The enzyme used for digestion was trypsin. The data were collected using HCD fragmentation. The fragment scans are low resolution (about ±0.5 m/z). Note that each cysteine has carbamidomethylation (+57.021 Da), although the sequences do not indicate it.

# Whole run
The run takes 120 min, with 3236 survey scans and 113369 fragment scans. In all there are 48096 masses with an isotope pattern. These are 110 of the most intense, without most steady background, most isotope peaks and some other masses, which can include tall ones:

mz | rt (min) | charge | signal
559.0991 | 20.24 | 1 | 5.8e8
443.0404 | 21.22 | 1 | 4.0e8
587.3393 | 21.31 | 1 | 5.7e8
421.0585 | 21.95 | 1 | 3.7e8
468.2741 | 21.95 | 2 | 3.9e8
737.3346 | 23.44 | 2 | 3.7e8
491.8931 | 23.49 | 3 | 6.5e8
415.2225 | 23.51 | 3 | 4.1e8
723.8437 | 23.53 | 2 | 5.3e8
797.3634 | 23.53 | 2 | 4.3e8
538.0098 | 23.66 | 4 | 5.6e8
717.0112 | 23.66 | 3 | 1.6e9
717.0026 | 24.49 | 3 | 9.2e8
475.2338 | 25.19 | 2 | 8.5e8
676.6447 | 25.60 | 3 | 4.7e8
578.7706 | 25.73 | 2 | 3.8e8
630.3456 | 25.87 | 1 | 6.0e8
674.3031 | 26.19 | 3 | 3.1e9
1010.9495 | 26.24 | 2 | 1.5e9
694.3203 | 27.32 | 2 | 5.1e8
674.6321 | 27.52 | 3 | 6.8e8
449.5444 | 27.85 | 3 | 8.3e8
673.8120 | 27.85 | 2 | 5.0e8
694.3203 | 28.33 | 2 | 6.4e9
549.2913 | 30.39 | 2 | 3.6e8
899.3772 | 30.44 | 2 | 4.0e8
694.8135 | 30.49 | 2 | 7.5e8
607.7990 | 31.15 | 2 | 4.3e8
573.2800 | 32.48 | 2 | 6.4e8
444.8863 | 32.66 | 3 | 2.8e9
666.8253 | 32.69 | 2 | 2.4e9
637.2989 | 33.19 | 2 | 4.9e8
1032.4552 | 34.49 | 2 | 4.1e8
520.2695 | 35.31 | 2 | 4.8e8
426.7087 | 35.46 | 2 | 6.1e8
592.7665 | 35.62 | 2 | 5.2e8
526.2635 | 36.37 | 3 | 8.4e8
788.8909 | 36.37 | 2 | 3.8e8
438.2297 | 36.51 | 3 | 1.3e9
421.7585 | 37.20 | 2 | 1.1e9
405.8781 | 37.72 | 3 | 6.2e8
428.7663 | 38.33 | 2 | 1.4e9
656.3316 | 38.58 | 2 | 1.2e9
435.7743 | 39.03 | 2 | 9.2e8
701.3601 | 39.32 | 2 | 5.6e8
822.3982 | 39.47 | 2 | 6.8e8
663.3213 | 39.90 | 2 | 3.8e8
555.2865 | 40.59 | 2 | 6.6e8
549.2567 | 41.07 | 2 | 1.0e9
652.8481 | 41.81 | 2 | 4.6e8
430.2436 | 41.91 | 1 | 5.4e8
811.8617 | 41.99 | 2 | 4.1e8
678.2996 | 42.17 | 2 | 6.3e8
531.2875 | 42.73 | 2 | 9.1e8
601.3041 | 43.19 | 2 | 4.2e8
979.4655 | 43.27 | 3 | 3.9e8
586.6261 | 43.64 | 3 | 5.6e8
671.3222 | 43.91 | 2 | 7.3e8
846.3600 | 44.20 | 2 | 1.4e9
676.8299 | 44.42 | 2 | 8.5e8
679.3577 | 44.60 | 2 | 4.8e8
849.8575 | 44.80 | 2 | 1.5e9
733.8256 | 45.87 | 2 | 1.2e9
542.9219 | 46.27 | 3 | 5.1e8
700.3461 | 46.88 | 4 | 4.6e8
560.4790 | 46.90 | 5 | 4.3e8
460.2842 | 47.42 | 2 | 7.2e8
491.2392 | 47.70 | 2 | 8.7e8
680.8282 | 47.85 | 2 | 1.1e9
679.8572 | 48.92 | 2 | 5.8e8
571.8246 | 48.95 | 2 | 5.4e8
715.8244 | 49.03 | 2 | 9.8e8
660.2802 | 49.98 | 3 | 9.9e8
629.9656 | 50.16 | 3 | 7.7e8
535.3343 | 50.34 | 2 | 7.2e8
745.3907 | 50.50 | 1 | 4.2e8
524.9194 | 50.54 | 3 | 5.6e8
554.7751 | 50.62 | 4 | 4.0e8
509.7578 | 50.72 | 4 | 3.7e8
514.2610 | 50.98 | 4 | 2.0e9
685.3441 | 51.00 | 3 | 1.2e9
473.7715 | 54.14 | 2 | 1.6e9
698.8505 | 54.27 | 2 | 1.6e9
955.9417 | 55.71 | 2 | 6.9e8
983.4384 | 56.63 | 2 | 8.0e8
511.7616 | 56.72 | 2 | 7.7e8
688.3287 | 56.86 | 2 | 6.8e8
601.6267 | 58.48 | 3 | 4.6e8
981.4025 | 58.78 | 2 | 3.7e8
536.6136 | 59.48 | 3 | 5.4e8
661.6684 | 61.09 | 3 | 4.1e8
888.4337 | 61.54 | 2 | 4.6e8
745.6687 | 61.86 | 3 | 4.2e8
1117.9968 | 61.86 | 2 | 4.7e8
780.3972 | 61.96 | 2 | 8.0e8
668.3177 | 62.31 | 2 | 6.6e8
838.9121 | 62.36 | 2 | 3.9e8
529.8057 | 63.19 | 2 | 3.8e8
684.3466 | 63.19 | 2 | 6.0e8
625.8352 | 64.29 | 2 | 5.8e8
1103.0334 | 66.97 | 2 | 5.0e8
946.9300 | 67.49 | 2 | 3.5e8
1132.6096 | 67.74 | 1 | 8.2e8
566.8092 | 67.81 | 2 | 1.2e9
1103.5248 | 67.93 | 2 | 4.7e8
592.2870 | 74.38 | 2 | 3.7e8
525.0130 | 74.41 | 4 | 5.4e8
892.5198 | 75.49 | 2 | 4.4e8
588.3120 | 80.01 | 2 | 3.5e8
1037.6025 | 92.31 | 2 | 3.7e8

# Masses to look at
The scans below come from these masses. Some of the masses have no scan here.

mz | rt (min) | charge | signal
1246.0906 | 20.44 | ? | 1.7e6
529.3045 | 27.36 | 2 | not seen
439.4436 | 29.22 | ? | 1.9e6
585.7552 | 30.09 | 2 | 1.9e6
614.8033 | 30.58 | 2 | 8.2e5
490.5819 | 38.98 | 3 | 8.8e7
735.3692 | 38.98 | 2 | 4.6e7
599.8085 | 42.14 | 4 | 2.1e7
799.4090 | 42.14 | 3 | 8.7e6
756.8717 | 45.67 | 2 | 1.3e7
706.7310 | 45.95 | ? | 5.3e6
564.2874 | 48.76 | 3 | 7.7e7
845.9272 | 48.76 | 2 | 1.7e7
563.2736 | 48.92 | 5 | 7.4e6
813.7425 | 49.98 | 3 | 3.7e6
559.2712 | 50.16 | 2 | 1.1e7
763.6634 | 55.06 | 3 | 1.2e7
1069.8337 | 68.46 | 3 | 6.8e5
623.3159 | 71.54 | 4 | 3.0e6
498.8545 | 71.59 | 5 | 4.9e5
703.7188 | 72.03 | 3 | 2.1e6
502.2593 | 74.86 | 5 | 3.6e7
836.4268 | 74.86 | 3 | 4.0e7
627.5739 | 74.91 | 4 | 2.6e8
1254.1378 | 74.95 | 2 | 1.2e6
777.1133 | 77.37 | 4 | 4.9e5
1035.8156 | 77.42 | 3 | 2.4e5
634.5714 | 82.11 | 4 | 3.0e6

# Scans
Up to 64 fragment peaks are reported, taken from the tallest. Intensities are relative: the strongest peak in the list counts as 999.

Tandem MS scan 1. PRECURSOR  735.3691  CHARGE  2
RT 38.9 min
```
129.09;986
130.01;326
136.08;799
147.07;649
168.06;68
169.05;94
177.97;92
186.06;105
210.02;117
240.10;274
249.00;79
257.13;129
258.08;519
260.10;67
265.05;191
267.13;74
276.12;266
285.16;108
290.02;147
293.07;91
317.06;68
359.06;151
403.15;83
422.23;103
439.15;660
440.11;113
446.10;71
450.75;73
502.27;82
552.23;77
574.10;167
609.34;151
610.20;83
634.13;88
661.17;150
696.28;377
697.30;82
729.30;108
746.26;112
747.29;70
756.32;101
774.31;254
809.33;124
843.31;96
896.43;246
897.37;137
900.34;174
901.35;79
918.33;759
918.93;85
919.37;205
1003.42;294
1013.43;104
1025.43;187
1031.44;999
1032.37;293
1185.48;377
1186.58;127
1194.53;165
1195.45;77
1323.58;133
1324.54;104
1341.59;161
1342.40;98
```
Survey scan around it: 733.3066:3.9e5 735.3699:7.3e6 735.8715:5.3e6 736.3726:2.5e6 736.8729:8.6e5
Top hit: KGVCESISGIYEK - very strong, 99%
Peak annotations:
147.07  y1
276.12  y2
439.15  y3
552.23  y4
609.34  y5
696.28  y6
809.33  y7
896.43  y8
1025.43  y9
1185.48  y10
1341.59  y12
186.06  b2
285.16  b3
574.10  b5
661.17  b6
774.31  b7
918.33  b9
1031.44  b10
1194.53  b11
1323.58  b12
129.09  y1-18
258.08  y2-18
168.06  b2-18
169.05  b2-17
267.13  b3-18
756.32  b7-18
843.31  b8-18
900.34  b9-18
450.75  b9-18^2+
1013.43  b10-18
257.13  a3
1003.42  a10
422.23  y3-17 or b8-18^2+
136.08  imm. Y
440.11  y3 isotope
697.30  y6 isotope
897.37  y8 isotope
1032.37  b10 isotope
1186.58  y10 isotope
1195.45  b11 isotope
1342.40  y12 isotope

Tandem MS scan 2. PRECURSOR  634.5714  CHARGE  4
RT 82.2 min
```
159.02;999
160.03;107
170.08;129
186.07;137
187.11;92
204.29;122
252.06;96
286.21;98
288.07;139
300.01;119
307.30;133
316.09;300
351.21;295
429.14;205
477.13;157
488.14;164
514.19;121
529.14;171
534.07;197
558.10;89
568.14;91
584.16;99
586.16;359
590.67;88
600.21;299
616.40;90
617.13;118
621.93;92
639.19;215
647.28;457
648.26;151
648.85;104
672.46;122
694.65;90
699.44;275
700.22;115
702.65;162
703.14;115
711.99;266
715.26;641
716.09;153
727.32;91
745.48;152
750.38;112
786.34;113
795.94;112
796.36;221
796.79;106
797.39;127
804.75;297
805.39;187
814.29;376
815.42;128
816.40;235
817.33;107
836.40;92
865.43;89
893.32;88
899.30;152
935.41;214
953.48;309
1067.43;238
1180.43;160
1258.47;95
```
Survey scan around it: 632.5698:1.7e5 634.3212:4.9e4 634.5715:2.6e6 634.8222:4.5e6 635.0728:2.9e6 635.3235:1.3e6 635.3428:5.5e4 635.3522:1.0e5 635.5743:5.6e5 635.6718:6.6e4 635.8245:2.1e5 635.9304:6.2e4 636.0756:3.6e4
Top hit: unknown

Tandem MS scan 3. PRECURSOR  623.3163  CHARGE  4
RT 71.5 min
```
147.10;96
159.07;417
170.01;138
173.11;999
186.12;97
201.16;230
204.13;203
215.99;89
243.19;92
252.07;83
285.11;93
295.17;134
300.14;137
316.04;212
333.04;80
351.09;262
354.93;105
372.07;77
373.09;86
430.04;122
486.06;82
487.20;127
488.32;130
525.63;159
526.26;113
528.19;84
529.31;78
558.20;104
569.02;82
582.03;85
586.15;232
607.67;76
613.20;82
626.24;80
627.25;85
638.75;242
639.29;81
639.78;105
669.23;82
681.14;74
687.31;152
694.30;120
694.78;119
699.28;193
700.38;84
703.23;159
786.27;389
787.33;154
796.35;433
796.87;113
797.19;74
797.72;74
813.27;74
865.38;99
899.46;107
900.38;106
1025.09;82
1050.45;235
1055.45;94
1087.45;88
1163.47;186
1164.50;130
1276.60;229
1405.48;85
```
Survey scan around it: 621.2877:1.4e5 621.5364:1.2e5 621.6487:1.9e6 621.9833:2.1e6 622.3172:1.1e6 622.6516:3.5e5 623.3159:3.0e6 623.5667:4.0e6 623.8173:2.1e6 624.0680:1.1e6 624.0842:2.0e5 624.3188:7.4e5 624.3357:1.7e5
Top hit: TVGGKEDVIWELLN[Ammonia-loss]HAQEHFGK - weak, 55%; or TVGGKEDVIWELLNHAQ[Ammonia-loss]EHFGK - very weak, 15%
These differ only in where the modification sits.
Peak annotations (top candidate):
147.10  y1
204.13  y2
351.09  y3
488.32  y4
1050.45  y9
1163.47  y10
1276.60  y11
638.75  y11^2+
1405.48  y12
703.23  y12^2+
796.35  y13^2+
201.16  b2
687.31  b7
786.27  b8
899.46  b9
607.67  b11^2+
186.12  y2-18
333.04  y3-18
669.23  b7-18
173.11  a2
159.07  imm. W
787.33  b8 isotope
1164.50  y10 isotope

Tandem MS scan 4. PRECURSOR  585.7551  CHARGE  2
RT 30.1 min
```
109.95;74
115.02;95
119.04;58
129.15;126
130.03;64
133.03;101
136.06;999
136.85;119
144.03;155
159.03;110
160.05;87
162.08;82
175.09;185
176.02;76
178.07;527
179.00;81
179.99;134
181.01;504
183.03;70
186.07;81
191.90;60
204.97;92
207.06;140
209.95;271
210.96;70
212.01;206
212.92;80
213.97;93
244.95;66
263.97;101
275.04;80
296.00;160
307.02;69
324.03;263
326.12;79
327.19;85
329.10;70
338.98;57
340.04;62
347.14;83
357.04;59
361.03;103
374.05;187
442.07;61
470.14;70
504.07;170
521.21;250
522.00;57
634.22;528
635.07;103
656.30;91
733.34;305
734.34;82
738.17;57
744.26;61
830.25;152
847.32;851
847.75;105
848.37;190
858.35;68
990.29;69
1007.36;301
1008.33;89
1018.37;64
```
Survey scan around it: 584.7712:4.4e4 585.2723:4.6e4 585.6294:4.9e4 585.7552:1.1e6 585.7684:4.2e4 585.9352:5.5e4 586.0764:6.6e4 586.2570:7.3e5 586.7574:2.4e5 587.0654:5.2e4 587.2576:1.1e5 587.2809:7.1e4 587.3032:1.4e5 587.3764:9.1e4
Top hit: YCNVICGER - strong, 95%
Peak annotations:
175.09  y1
361.03  y3
521.21  y4
634.22  y5
733.34  y6
847.32  y7
1007.36  y8
324.03  b2
990.29  y8-17
307.02  b2-17
296.00  a2
504.07  y4-17 or y8^2+
635.07  y5 isotope
734.34  y6 isotope
1008.33  y8 isotope

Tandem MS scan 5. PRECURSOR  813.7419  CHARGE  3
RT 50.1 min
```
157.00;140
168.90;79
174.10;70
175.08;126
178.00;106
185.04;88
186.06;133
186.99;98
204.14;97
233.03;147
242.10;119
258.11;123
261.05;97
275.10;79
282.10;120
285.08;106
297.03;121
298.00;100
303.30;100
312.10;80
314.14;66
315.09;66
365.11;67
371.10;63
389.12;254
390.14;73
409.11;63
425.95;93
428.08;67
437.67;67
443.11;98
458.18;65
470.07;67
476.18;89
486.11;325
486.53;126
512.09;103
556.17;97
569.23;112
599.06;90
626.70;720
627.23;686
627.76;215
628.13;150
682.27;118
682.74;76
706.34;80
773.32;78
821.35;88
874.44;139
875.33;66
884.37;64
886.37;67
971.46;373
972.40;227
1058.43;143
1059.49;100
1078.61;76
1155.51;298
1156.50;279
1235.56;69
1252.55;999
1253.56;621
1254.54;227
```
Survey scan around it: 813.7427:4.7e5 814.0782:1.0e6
Top hit: [Carbamyl]-IQGQELSPYQPPSPPAHSGLHR - strong, 85%
Peak annotations:
175.08  y1
312.10  y2
569.23  y5
706.34  y6
389.12  y7^2+
874.44  y8
437.67  y8^2+
971.46  y9
486.11  y9^2+
1058.43  y10
1155.51  y11
1252.55  y12
626.70  y12^2+
821.35  y15^2+
285.08  b2
470.07  b4
599.06  b5
1235.56  y12-17
314.14  a3
157.00  b1 or y1-18
875.33  y8 isotope
972.40  y9 isotope
1253.56  y12 isotope

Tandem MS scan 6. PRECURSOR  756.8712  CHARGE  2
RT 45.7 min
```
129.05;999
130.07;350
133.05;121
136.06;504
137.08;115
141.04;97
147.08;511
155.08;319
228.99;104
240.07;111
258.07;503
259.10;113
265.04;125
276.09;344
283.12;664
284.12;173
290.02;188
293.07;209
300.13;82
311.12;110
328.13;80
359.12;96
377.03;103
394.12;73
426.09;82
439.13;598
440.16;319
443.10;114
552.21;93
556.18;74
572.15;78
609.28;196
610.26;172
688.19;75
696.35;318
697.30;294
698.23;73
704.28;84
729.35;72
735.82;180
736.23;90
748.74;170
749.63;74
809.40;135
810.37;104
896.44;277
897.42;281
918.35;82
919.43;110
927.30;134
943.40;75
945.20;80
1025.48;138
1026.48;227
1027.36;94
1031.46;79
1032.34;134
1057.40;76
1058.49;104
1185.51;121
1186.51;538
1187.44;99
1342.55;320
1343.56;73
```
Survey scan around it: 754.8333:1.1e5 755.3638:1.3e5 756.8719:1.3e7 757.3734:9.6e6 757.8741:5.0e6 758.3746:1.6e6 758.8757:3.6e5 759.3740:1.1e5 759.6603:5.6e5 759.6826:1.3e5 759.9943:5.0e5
Against scan 1, the neutral mass is about 43.00 Da heavier. The peaks in common include scan 1's y3, y4, y5, y6, y7, y8, y9 and y10. Moved by the same mass: scan 1's b2 to 228.99, b3 to 328.13, b6 to 704.28.
Top hit: [Carbamyl]-KGVCESISGIYEK - moderate, 75%
Peak annotations:
147.08  y1
276.09  y2
439.13  y3
552.21  y4
609.28  y5
696.35  y6
809.40  y7
896.44  y8
1025.48  y9
1185.51  y10
228.99  b2
328.13  b3
704.28  b6
129.05  y1-18
258.07  y2-18
311.12  b3-17
943.40  b9-18
1057.40  b10-17
300.13  a3
136.06  imm. Y

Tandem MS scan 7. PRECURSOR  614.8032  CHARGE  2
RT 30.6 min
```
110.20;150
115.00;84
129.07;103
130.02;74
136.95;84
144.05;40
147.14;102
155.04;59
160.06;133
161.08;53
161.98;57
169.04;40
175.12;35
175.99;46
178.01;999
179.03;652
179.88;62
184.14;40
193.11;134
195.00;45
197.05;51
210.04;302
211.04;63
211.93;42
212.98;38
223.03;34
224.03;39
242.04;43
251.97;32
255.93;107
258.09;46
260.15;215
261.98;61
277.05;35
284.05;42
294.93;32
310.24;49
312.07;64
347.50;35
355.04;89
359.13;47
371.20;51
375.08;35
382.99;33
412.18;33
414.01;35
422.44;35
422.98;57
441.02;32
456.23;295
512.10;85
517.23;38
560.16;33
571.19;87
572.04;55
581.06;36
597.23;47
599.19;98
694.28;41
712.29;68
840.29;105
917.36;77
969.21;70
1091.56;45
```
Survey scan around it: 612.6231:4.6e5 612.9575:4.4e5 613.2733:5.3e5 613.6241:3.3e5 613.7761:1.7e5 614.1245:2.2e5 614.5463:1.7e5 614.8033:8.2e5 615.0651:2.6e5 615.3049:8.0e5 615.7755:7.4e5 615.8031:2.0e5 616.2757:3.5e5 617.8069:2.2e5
Top hit: [Carbamyl]-HMEASLQELK - very weak, 25%
Peak annotations:
147.14  y1
260.15  y2
517.23  y4
359.13  y6^2+
917.36  y8
312.07  b2
441.02  b3
512.10  b4
599.19  b5
712.29  b6
840.29  b7
129.07  y1-18
371.20  y3-18
694.28  b6-18
284.05  a2
571.19  a5
110.20  imm. H

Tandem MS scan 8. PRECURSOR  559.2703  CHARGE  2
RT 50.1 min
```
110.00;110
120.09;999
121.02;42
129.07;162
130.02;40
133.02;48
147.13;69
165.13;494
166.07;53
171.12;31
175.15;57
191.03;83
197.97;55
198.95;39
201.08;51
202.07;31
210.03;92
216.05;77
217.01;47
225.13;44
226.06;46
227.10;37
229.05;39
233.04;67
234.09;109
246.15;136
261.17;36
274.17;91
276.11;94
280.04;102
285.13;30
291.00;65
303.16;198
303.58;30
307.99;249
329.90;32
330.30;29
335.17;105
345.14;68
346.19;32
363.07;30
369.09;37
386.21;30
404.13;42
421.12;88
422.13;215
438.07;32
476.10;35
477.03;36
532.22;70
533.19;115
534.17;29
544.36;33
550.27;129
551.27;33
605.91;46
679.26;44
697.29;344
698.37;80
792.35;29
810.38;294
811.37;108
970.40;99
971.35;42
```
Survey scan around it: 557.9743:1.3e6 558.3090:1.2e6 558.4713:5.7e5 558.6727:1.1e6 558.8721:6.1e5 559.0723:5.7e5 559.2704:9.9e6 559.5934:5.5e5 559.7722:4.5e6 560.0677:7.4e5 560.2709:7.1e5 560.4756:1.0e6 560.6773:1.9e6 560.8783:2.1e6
Top hit: FCLFQSTSK - very strong, 99%
Peak annotations:
147.13  y1
234.09  y2
335.17  y3
422.13  y4
276.11  y5^2+
697.29  y6
810.38  y7
970.40  y8
307.99  b2
421.12  b3
971.35  b8
129.07  y1-18
216.05  y2-18
532.22  y5-18
533.19  y5-17
792.35  y7-18
280.04  a2
534.17  y5-17 isotope
698.37  y6 isotope
811.37  y7 isotope

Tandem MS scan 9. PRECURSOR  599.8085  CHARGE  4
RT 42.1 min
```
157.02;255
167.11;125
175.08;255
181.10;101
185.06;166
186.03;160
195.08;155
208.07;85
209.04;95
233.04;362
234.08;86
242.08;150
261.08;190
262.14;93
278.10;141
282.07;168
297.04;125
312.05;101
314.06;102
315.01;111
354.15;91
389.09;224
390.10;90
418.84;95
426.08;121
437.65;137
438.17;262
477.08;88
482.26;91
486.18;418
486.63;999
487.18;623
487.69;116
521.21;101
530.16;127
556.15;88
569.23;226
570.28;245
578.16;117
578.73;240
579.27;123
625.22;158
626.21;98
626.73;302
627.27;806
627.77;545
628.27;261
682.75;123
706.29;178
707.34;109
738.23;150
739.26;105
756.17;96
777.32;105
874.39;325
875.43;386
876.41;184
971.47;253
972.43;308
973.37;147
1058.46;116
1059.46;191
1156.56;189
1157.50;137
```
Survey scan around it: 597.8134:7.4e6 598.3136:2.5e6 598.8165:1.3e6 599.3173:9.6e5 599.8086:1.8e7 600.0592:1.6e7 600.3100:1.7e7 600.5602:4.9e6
Compared with scan 5, the neutral mass is about 43.00 Da lighter. Shared peaks include scan 5's y2, y5, y6, y8, y8^2+, y9, y9^2+ and y10. Moved by the same mass: scan 5's b2 to 242.08, b5 to 556.15.
Top hit: IQGQELSPYQPPSPPAHSGLHR - very strong, 99%
Peak annotations:
175.08  y1
312.05  y2
482.26  y4
569.23  y5
706.29  y6
777.32  y7
874.39  y8
437.65  y8^2+
971.47  y9
486.18  y9^2+
1058.46  y10
578.73  y11^2+
627.27  y12^2+
242.08  b2
556.15  b5
282.07  b3-17
157.02  y1-18 or y2^2+

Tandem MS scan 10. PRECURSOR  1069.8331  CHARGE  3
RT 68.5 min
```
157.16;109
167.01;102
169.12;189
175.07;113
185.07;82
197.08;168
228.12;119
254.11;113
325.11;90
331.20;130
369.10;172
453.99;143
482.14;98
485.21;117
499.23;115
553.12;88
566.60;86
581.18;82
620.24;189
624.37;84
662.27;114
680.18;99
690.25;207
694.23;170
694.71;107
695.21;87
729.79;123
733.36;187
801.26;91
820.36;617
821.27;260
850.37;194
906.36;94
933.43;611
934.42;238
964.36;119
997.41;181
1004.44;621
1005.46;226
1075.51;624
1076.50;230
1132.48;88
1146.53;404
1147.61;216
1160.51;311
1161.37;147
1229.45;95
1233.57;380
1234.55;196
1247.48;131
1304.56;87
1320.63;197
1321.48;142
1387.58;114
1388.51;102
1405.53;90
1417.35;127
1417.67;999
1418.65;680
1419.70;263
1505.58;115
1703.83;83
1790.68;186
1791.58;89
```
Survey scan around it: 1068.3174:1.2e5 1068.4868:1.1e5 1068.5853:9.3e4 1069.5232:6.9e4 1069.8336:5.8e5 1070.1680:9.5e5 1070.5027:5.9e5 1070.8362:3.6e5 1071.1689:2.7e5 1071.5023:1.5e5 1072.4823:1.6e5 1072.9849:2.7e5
Top hit: PVGDLAHCFYSGTVNGDPSSAAALSLCEGVR - very strong, 99%
Peak annotations:
175.07  y1
331.20  y3
620.24  y5
733.36  y6
820.36  y7
933.43  y8
1004.44  y9
1075.51  y10
1146.53  y11
1233.57  y12
1320.63  y13
1417.67  y14
1703.83  y17
197.08  b2
254.11  b3
369.10  b4
185.07  b4^2+
482.14  b5
553.12  b6
690.25  b7
850.37  b8
997.41  b9
499.23  b9^2+
1160.51  b10
581.18  b10^2+
1247.48  b11
624.37  b11^2+
1304.56  b12
1405.53  b13
1790.68  b17
1229.45  b11-18
1387.58  b13-18
169.12  a2
1132.48  a10
821.27  y7 isotope
934.42  y8 isotope
1005.46  y9 isotope
1076.50  y10 isotope
1147.61  y11 isotope
1161.37  b10 isotope
1234.55  y12 isotope
1321.48  y13 isotope
1388.51  b13-18 isotope
1418.65  y14 isotope
1791.58  b17 isotope

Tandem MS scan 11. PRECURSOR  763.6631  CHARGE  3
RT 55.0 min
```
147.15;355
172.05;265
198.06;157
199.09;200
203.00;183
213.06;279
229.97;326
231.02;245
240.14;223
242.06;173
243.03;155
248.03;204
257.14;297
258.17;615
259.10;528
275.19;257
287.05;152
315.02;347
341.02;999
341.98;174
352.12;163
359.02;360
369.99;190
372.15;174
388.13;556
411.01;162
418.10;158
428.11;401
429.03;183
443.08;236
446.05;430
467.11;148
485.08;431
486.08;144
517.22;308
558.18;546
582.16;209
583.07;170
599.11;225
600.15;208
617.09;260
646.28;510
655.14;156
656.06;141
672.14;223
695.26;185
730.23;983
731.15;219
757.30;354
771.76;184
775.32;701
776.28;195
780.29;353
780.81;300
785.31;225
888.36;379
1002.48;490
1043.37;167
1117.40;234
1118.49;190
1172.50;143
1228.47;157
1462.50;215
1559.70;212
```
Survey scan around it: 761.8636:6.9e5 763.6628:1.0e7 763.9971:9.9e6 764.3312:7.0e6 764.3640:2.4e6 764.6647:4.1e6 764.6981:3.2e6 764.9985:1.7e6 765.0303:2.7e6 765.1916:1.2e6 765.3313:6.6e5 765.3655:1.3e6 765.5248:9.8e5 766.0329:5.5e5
Top hit: CSQ[Ammonia-loss]SGNLPGCQDNLEEELQK - moderate, 75%
Peak annotations:
147.15  y1
275.19  y2
388.13  y3
517.22  y4
646.28  y5
775.32  y6
888.36  y7
1002.48  y8
1117.40  y9
1462.50  y12
1559.70  y13
780.29  y13^2+
248.03  b2
359.02  b3
446.05  b4
617.09  b6
730.23  b7
1172.50  b11
257.14  y2-18
1228.47  y10-17
229.97  b2-18
341.02  b3-18
428.11  b4-18
485.08  b5-18
599.11  b6-18
418.10  a4
771.76  y13-17^2+ or y13-18^2+
731.15  b7 isotope
776.28  y6 isotope
1118.49  y9 isotope

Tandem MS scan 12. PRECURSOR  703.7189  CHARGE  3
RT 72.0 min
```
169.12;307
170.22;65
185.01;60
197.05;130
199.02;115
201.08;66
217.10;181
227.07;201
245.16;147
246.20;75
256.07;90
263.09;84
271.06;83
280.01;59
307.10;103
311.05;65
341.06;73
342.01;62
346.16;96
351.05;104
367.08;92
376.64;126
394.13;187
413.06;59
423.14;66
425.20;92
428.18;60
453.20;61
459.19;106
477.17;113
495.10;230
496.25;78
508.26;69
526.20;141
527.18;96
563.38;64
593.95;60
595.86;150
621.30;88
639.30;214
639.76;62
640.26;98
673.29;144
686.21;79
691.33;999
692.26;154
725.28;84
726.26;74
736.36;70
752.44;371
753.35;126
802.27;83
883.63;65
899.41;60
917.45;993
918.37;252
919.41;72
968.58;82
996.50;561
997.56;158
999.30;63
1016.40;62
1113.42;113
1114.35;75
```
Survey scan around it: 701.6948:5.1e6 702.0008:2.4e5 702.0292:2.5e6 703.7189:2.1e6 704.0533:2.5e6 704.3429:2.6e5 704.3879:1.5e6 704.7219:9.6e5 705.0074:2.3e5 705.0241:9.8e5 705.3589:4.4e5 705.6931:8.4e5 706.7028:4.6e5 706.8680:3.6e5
Top hit: KAAPASILPFPVPEPVTSCK - very strong, 99%
Peak annotations:
307.10  y2
394.13  y3
495.10  y4
691.33  y6
346.16  y6^2+
917.45  y8
459.19  y8^2+
1016.40  y9
1113.42  y10
271.06  b3
526.20  b6
639.30  b7
752.44  b8
376.64  b8^2+
425.20  b9^2+
996.50  b10
477.17  y4-18
673.29  y6-18
802.27  y7-18
899.41  y8-18
351.05  b4-17
508.26  b6-18
621.30  b7-18
496.25  y4 isotope
692.26  y6 isotope
753.35  b8 isotope
918.37  y8 isotope
997.56  b10 isotope
1114.35  y10 isotope

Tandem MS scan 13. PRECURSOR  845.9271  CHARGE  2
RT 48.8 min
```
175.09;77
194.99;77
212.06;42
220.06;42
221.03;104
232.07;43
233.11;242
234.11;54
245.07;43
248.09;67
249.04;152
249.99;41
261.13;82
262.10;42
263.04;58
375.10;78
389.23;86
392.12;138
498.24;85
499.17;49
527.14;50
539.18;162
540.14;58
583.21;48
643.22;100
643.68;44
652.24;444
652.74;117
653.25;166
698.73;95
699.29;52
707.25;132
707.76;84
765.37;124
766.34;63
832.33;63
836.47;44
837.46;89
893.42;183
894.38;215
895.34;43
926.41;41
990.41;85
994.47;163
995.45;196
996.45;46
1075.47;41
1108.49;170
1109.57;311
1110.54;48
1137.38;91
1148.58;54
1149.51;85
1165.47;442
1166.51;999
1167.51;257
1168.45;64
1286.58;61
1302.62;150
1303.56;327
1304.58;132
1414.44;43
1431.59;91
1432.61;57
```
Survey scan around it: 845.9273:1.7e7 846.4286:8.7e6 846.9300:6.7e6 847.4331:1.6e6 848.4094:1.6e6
Top hit: FIQHGNTGAILFCGR - very strong, 99%
Peak annotations:
175.09  y1
232.07  y2
392.12  y3
539.18  y4
652.24  y5
765.37  y6
836.47  y7
893.42  y8
994.47  y9
1108.49  y10
1165.47  y11
1302.62  y12
261.13  b2
389.23  b3
583.21  b5
926.41  b9
375.10  y3-17
1148.58  y11-17
233.11  a2
498.24  a4
540.14  y4 isotope
766.34  y6 isotope

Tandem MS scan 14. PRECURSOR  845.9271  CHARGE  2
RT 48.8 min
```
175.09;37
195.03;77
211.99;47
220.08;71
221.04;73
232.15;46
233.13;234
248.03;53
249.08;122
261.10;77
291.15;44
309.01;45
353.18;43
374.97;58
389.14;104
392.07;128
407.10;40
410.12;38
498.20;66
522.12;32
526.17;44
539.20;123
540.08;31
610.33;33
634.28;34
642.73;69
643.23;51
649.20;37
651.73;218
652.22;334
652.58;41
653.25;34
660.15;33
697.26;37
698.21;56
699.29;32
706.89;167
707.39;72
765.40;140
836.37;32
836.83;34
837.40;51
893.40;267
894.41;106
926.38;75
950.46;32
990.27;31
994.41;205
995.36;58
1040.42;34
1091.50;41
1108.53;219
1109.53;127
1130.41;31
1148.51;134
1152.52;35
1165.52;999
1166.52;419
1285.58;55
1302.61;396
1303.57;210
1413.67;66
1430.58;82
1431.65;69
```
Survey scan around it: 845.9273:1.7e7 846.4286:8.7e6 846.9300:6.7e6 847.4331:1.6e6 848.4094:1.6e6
The same precursor as scan 13 and at about the same time. The peaks in common include scan 13's y5, y6, y7, y8, y9, y10, y11 and y12.
Top hit: FIQHGNTGAILFCGR - very strong, 99%
Peak annotations:
175.09  y1
232.15  y2
392.07  y3
539.20  y4
652.22  y5
765.40  y6
836.37  y7
893.40  y8
994.41  y9
1108.53  y10
1165.52  y11
1302.61  y12
651.73  y12^2+
1430.58  y13
261.10  b2
389.14  b3
526.17  b4
697.26  b6
926.38  b9
1152.52  b11
522.12  y4-17
634.28  y5-18
1091.50  y10-17
1148.51  y11-17
1285.58  y12-17
1413.67  y13-17
706.89  y13-18^2+
233.13  a2
498.20  a4
836.83  precursor-18^2+
540.08  y4 isotope
894.41  y8 isotope
995.36  y9 isotope
1109.53  y10 isotope
1166.52  y11 isotope
1303.57  y12 isotope

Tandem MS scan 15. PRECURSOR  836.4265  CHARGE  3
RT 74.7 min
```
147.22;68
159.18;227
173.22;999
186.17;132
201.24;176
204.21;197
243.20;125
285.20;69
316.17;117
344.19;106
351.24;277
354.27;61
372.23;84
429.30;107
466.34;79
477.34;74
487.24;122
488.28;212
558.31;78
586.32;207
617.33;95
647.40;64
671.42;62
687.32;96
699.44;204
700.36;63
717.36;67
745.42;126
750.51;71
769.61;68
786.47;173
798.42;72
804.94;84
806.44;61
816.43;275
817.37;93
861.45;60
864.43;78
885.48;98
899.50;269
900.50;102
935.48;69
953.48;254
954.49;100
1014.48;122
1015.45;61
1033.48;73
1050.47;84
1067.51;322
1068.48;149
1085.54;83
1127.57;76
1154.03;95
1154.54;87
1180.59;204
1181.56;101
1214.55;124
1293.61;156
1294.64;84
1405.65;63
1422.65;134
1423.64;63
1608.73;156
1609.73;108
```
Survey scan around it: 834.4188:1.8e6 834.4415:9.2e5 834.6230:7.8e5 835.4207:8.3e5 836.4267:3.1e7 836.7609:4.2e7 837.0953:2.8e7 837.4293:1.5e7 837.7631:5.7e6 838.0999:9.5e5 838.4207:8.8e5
Top hit: TVGGKEDVIWELLNHAQEHFGK - very strong, 99%
Peak annotations:
147.22  y1
204.21  y2
351.24  y3
488.28  y4
617.33  y5
745.42  y6
816.43  y7
953.48  y8
477.34  y8^2+
1067.51  y9
1180.59  y10
1293.61  y11
647.40  y11^2+
1422.65  y12
1608.73  y13
804.94  y13^2+
861.45  y14^2+
1033.48  y17^2+
1154.03  y20^2+
201.24  b2
687.32  b7
344.19  b7^2+
786.47  b8
899.50  b9
1085.54  b10
1214.55  b11
186.17  y2-18
798.42  y7-18
935.48  y8-18
1050.47  y9-17
1405.65  y12-17
173.22  a2
159.18  imm. W
817.37  y7 isotope
900.50  b9 isotope
954.49  y8 isotope
1068.48  y9 isotope
1181.56  y10 isotope
1294.64  y11 isotope
1423.64  y12 isotope
1609.73  y13 isotope

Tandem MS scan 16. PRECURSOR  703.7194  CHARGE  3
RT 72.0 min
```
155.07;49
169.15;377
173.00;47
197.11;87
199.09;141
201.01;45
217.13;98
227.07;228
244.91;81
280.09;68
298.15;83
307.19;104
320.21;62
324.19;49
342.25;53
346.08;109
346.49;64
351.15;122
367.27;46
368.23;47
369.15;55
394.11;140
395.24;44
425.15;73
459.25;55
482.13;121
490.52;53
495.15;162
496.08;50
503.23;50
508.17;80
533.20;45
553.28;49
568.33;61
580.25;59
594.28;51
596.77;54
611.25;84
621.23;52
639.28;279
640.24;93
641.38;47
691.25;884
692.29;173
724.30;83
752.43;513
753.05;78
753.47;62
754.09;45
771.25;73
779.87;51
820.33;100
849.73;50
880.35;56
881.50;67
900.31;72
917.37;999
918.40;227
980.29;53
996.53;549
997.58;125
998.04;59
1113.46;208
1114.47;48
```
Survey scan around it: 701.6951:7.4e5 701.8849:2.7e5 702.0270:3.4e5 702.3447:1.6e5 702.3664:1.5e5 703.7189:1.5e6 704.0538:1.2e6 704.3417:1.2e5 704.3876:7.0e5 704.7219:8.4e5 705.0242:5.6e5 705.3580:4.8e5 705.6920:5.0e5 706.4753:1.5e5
The same precursor as scan 12 and at about the same time. Shared peaks include scan 12's y2, y3, y4, y6, y6^2+, y8, y8^2+ and y10.
Top hit: KAAPASILPFPVPEPVTSCK - very strong, 99%
Peak annotations:
307.19  y2
394.11  y3
495.15  y4
594.28  y5
691.25  y6
346.08  y6^2+
820.33  y7
917.37  y8
459.25  y8^2+
1113.46  y10
368.23  b4
639.28  b7
320.21  b7^2+
752.43  b8
425.15  b9^2+
996.53  b10
596.77  b12^2+
900.31  y8-17
351.15  b4-17
611.25  a7
395.24  y3 isotope
496.08  y4 isotope
640.24  b7 isotope
692.29  y6 isotope
918.40  y8 isotope
997.58  b10 isotope
1114.47  y10 isotope

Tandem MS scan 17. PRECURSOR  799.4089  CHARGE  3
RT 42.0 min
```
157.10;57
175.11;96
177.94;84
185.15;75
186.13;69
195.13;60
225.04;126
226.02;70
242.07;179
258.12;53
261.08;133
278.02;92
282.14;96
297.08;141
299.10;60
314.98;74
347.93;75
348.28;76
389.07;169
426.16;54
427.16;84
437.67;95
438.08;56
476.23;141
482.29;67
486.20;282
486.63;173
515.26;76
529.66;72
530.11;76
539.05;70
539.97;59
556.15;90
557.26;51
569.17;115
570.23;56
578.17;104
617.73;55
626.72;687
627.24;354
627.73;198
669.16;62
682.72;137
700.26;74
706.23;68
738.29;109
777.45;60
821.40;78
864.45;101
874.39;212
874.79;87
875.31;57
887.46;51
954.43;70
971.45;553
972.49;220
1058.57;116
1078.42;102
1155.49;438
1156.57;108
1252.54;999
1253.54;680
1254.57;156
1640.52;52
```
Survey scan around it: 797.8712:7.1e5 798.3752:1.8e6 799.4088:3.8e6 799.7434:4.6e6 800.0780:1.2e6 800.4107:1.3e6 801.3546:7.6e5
The same neutral mass as scan 9, at another charge and at about the same time. Shared peaks include that scan's y5, y6, y7, y8, y8^2+, y9, y9^2+ and y10.
Top hit: IQGQELSPYQPPSPPAHSGLHR - very strong, 99%
Peak annotations:
175.11  y1
482.29  y4
569.17  y5
706.23  y6
777.45  y7
389.07  y7^2+
874.39  y8
437.67  y8^2+
971.45  y9
486.20  y9^2+
1058.57  y10
529.66  y10^2+
1155.49  y11
578.17  y11^2+
1252.54  y12
626.72  y12^2+
515.26  y14^3+
821.40  y15^2+
864.45  y16^2+
700.26  y19^3+
1078.42  y20^2+
242.07  b2
299.10  b3
427.16  b4
556.15  b5
669.16  b6
954.43  y9-17
617.73  y12-18^2+
225.04  b2-17
282.14  b3-17
738.29  b7-18
570.23  y5 isotope
972.49  y9 isotope
1156.57  y11 isotope
1253.54  y12 isotope

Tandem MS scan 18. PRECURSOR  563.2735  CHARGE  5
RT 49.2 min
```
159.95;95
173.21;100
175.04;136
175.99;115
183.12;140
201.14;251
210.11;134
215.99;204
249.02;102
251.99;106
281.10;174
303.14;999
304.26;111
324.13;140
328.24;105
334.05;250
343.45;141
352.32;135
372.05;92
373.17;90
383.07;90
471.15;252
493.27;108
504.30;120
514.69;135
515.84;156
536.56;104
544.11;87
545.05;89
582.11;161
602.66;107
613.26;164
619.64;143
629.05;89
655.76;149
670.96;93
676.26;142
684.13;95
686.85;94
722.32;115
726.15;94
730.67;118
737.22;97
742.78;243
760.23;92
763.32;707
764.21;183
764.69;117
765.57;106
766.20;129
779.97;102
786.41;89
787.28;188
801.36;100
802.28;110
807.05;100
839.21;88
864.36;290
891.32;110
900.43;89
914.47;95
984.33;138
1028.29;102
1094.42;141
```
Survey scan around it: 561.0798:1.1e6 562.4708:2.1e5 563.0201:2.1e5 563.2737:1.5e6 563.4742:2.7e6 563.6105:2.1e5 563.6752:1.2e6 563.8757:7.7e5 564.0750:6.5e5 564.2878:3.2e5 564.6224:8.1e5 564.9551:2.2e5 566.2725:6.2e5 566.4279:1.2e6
Top hit: unidentified

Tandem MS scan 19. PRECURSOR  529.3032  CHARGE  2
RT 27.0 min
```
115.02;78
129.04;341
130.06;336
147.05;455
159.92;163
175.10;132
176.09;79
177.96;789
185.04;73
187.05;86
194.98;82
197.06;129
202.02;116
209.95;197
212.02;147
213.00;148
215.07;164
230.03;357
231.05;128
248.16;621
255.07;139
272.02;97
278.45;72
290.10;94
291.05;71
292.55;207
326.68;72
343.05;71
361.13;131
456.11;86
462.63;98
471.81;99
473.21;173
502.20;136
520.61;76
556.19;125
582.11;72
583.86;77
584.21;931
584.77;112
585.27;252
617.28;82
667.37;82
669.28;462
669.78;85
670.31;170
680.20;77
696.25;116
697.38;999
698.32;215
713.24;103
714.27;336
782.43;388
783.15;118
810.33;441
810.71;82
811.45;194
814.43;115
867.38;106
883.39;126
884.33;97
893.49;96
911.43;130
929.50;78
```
Top hit: DRSPQILTK - very strong, 99%
Peak annotations:
147.05  y1
248.16  y2
361.13  y3
471.81  y8^2+
272.02  b2
456.11  b4
584.21  b5
697.38  b6
810.33  b7
911.43  b8
129.04  y1-18
343.05  y3-18
255.07  b2-17
680.20  b6-17
893.49  b8-18
556.19  a5
698.32  b6 isotope

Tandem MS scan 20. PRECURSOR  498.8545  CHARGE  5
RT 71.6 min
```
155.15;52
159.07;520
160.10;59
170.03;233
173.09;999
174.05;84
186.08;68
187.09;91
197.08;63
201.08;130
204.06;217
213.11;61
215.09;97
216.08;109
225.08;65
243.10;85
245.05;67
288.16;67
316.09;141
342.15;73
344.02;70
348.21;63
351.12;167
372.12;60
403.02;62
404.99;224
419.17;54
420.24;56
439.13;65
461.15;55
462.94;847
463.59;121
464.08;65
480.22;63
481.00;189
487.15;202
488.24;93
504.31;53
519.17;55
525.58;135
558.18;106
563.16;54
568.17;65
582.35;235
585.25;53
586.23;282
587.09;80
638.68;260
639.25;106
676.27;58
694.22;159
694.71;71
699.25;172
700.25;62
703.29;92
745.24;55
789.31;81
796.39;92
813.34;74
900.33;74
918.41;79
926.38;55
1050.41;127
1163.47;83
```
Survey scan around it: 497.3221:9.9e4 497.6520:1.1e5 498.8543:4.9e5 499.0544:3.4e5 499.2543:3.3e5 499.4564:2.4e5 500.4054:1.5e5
Against scan 15, this peptide measures about 17.02 Da lighter. Recurring here: scan 15's b2, b7^2+, y2, y3, y4 and y6. Moved by the same mass, divided by the ion's charge: that scan's y9 to 1050.41, y10 to 1163.47, y11^2+ to 638.68, y13^2+ to 796.39.
Top hit: TVGGKEDVIWELLN[Ammonia-loss]HAQEHFGK - weak, 55%; or TVGGKEDVIWELLNHAQ[Ammonia-loss]EHFGK - very weak, 15%
These differ only in where the modification sits.
Peak annotations (top candidate):
204.06  y2
351.12  y3
488.24  y4
745.24  y6
1050.41  y9
1163.47  y10
582.35  y10^2+
638.68  y11^2+
703.29  y12^2+
796.39  y13^2+
201.08  b2
344.02  b7^2+
186.08  y2-18
187.09  y2-17
173.09  a2
159.07  imm. W

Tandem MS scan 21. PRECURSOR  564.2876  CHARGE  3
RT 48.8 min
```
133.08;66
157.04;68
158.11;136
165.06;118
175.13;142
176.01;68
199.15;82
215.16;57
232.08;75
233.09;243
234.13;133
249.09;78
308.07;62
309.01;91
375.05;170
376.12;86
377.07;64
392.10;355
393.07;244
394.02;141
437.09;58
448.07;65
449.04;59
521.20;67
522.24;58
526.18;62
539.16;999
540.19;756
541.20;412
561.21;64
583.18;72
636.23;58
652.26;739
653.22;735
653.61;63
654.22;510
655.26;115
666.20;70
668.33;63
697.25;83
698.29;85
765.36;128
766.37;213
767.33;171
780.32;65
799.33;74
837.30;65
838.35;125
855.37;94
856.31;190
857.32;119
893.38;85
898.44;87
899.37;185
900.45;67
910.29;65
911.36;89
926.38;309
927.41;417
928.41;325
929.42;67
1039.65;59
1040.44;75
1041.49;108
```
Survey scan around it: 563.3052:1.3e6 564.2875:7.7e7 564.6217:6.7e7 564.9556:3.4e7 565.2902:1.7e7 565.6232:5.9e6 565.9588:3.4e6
Same neutral mass as scan 13, in a different charge state and at about the same time. Shared peaks include scan 13's b9, y1, y2, y3, y4, y5, y6 and y8.
Top hit: FIQHGNTGAILFCGR - very strong, 99%
Peak annotations:
175.13  y1
232.08  y2
392.10  y3
539.16  y4
652.26  y5
765.36  y6
893.38  y8
526.18  b4
697.25  b6
855.37  b8
926.38  b9
157.04  y1-18
158.11  y1-17
375.05  y3-17
521.20  y4-18
780.32  b7-18
837.30  b8-18
838.35  b8-17
233.09  a2

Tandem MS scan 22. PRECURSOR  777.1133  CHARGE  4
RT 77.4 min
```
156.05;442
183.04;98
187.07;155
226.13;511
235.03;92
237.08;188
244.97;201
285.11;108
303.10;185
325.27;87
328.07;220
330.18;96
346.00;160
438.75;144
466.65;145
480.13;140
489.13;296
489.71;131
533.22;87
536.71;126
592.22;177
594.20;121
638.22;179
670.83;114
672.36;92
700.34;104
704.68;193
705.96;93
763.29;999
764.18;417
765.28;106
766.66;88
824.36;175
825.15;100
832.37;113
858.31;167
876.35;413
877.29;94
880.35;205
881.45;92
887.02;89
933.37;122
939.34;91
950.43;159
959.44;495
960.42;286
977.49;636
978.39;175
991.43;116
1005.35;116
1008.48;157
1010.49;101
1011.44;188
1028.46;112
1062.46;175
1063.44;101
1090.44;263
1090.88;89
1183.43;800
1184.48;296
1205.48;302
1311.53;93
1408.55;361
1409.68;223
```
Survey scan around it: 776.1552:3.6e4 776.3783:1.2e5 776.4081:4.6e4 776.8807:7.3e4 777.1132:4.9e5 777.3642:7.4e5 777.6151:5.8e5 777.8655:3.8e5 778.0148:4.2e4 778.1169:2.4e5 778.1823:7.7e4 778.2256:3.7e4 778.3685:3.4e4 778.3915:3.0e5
Top hit: RPCFSDLTLDETYVPKPFDGESFTFH - very strong, 99%
Peak annotations:
156.05  y1
303.10  y2
638.22  y5
824.36  y7
939.34  y8
1183.43  y10
592.22  y10^2+
1311.53  y11
1408.55  y12
1008.48  y17^2+
763.29  b6
876.35  b7
438.75  b7^2+
977.49  b8
489.13  b8^2+
1090.44  b9
1205.48  b10
1010.49  b17^2+
285.11  y2-18
237.08  b2-17
858.31  b7-18
959.44  b8-18
226.13  a2
1062.46  a9
533.22  y4-18 or a4
764.18  b6 isotope
877.29  b7 isotope
978.39  b8 isotope
1184.48  y10 isotope
1409.68  y12 isotope

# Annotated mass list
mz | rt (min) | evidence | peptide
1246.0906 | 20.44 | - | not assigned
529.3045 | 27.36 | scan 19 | DRSPQILTK
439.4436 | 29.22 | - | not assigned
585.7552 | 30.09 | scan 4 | YCNVICGER
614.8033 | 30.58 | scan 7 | [Carbamyl]-HMEASLQELK (only a guess)
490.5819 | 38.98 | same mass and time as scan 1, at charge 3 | KGVCESISGIYEK
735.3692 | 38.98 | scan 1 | KGVCESISGIYEK
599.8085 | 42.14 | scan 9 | IQGQELSPYQPPSPPAHSGLHR
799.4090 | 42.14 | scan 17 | IQGQELSPYQPPSPPAHSGLHR
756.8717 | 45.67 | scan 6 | [Carbamyl]-KGVCESISGIYEK (uncertain)
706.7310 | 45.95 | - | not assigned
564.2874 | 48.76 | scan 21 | FIQHGNTGAILFCGR
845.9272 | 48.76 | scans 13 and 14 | FIQHGNTGAILFCGR
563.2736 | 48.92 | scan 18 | not assigned
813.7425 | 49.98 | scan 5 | [Carbamyl]-IQGQELSPYQPPSPPAHSGLHR
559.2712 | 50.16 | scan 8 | FCLFQSTSK
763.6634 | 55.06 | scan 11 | CSQ[Ammonia-loss]SGNLPGCQDNLEEELQK (uncertain)
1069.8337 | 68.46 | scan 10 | PVGDLAHCFYSGTVNGDPSSAAALSLCEGVR
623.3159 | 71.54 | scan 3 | TVGGKEDVIWELLN[Ammonia-loss]HAQEHFGK (uncertain)
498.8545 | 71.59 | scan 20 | TVGGKEDVIWELLN[Ammonia-loss]HAQEHFGK (uncertain)
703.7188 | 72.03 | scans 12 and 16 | KAAPASILPFPVPEPVTSCK
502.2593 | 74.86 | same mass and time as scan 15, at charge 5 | TVGGKEDVIWELLNHAQEHFGK
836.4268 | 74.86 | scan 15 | TVGGKEDVIWELLNHAQEHFGK
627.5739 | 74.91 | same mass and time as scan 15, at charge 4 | TVGGKEDVIWELLNHAQEHFGK
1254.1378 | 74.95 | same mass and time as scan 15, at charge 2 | TVGGKEDVIWELLNHAQEHFGK
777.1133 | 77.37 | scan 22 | RPCFSDLTLDETYVPKPFDGESFTFH
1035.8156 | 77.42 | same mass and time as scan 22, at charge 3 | RPCFSDLTLDETYVPKPFDGESFTFH
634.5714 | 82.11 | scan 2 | not assigned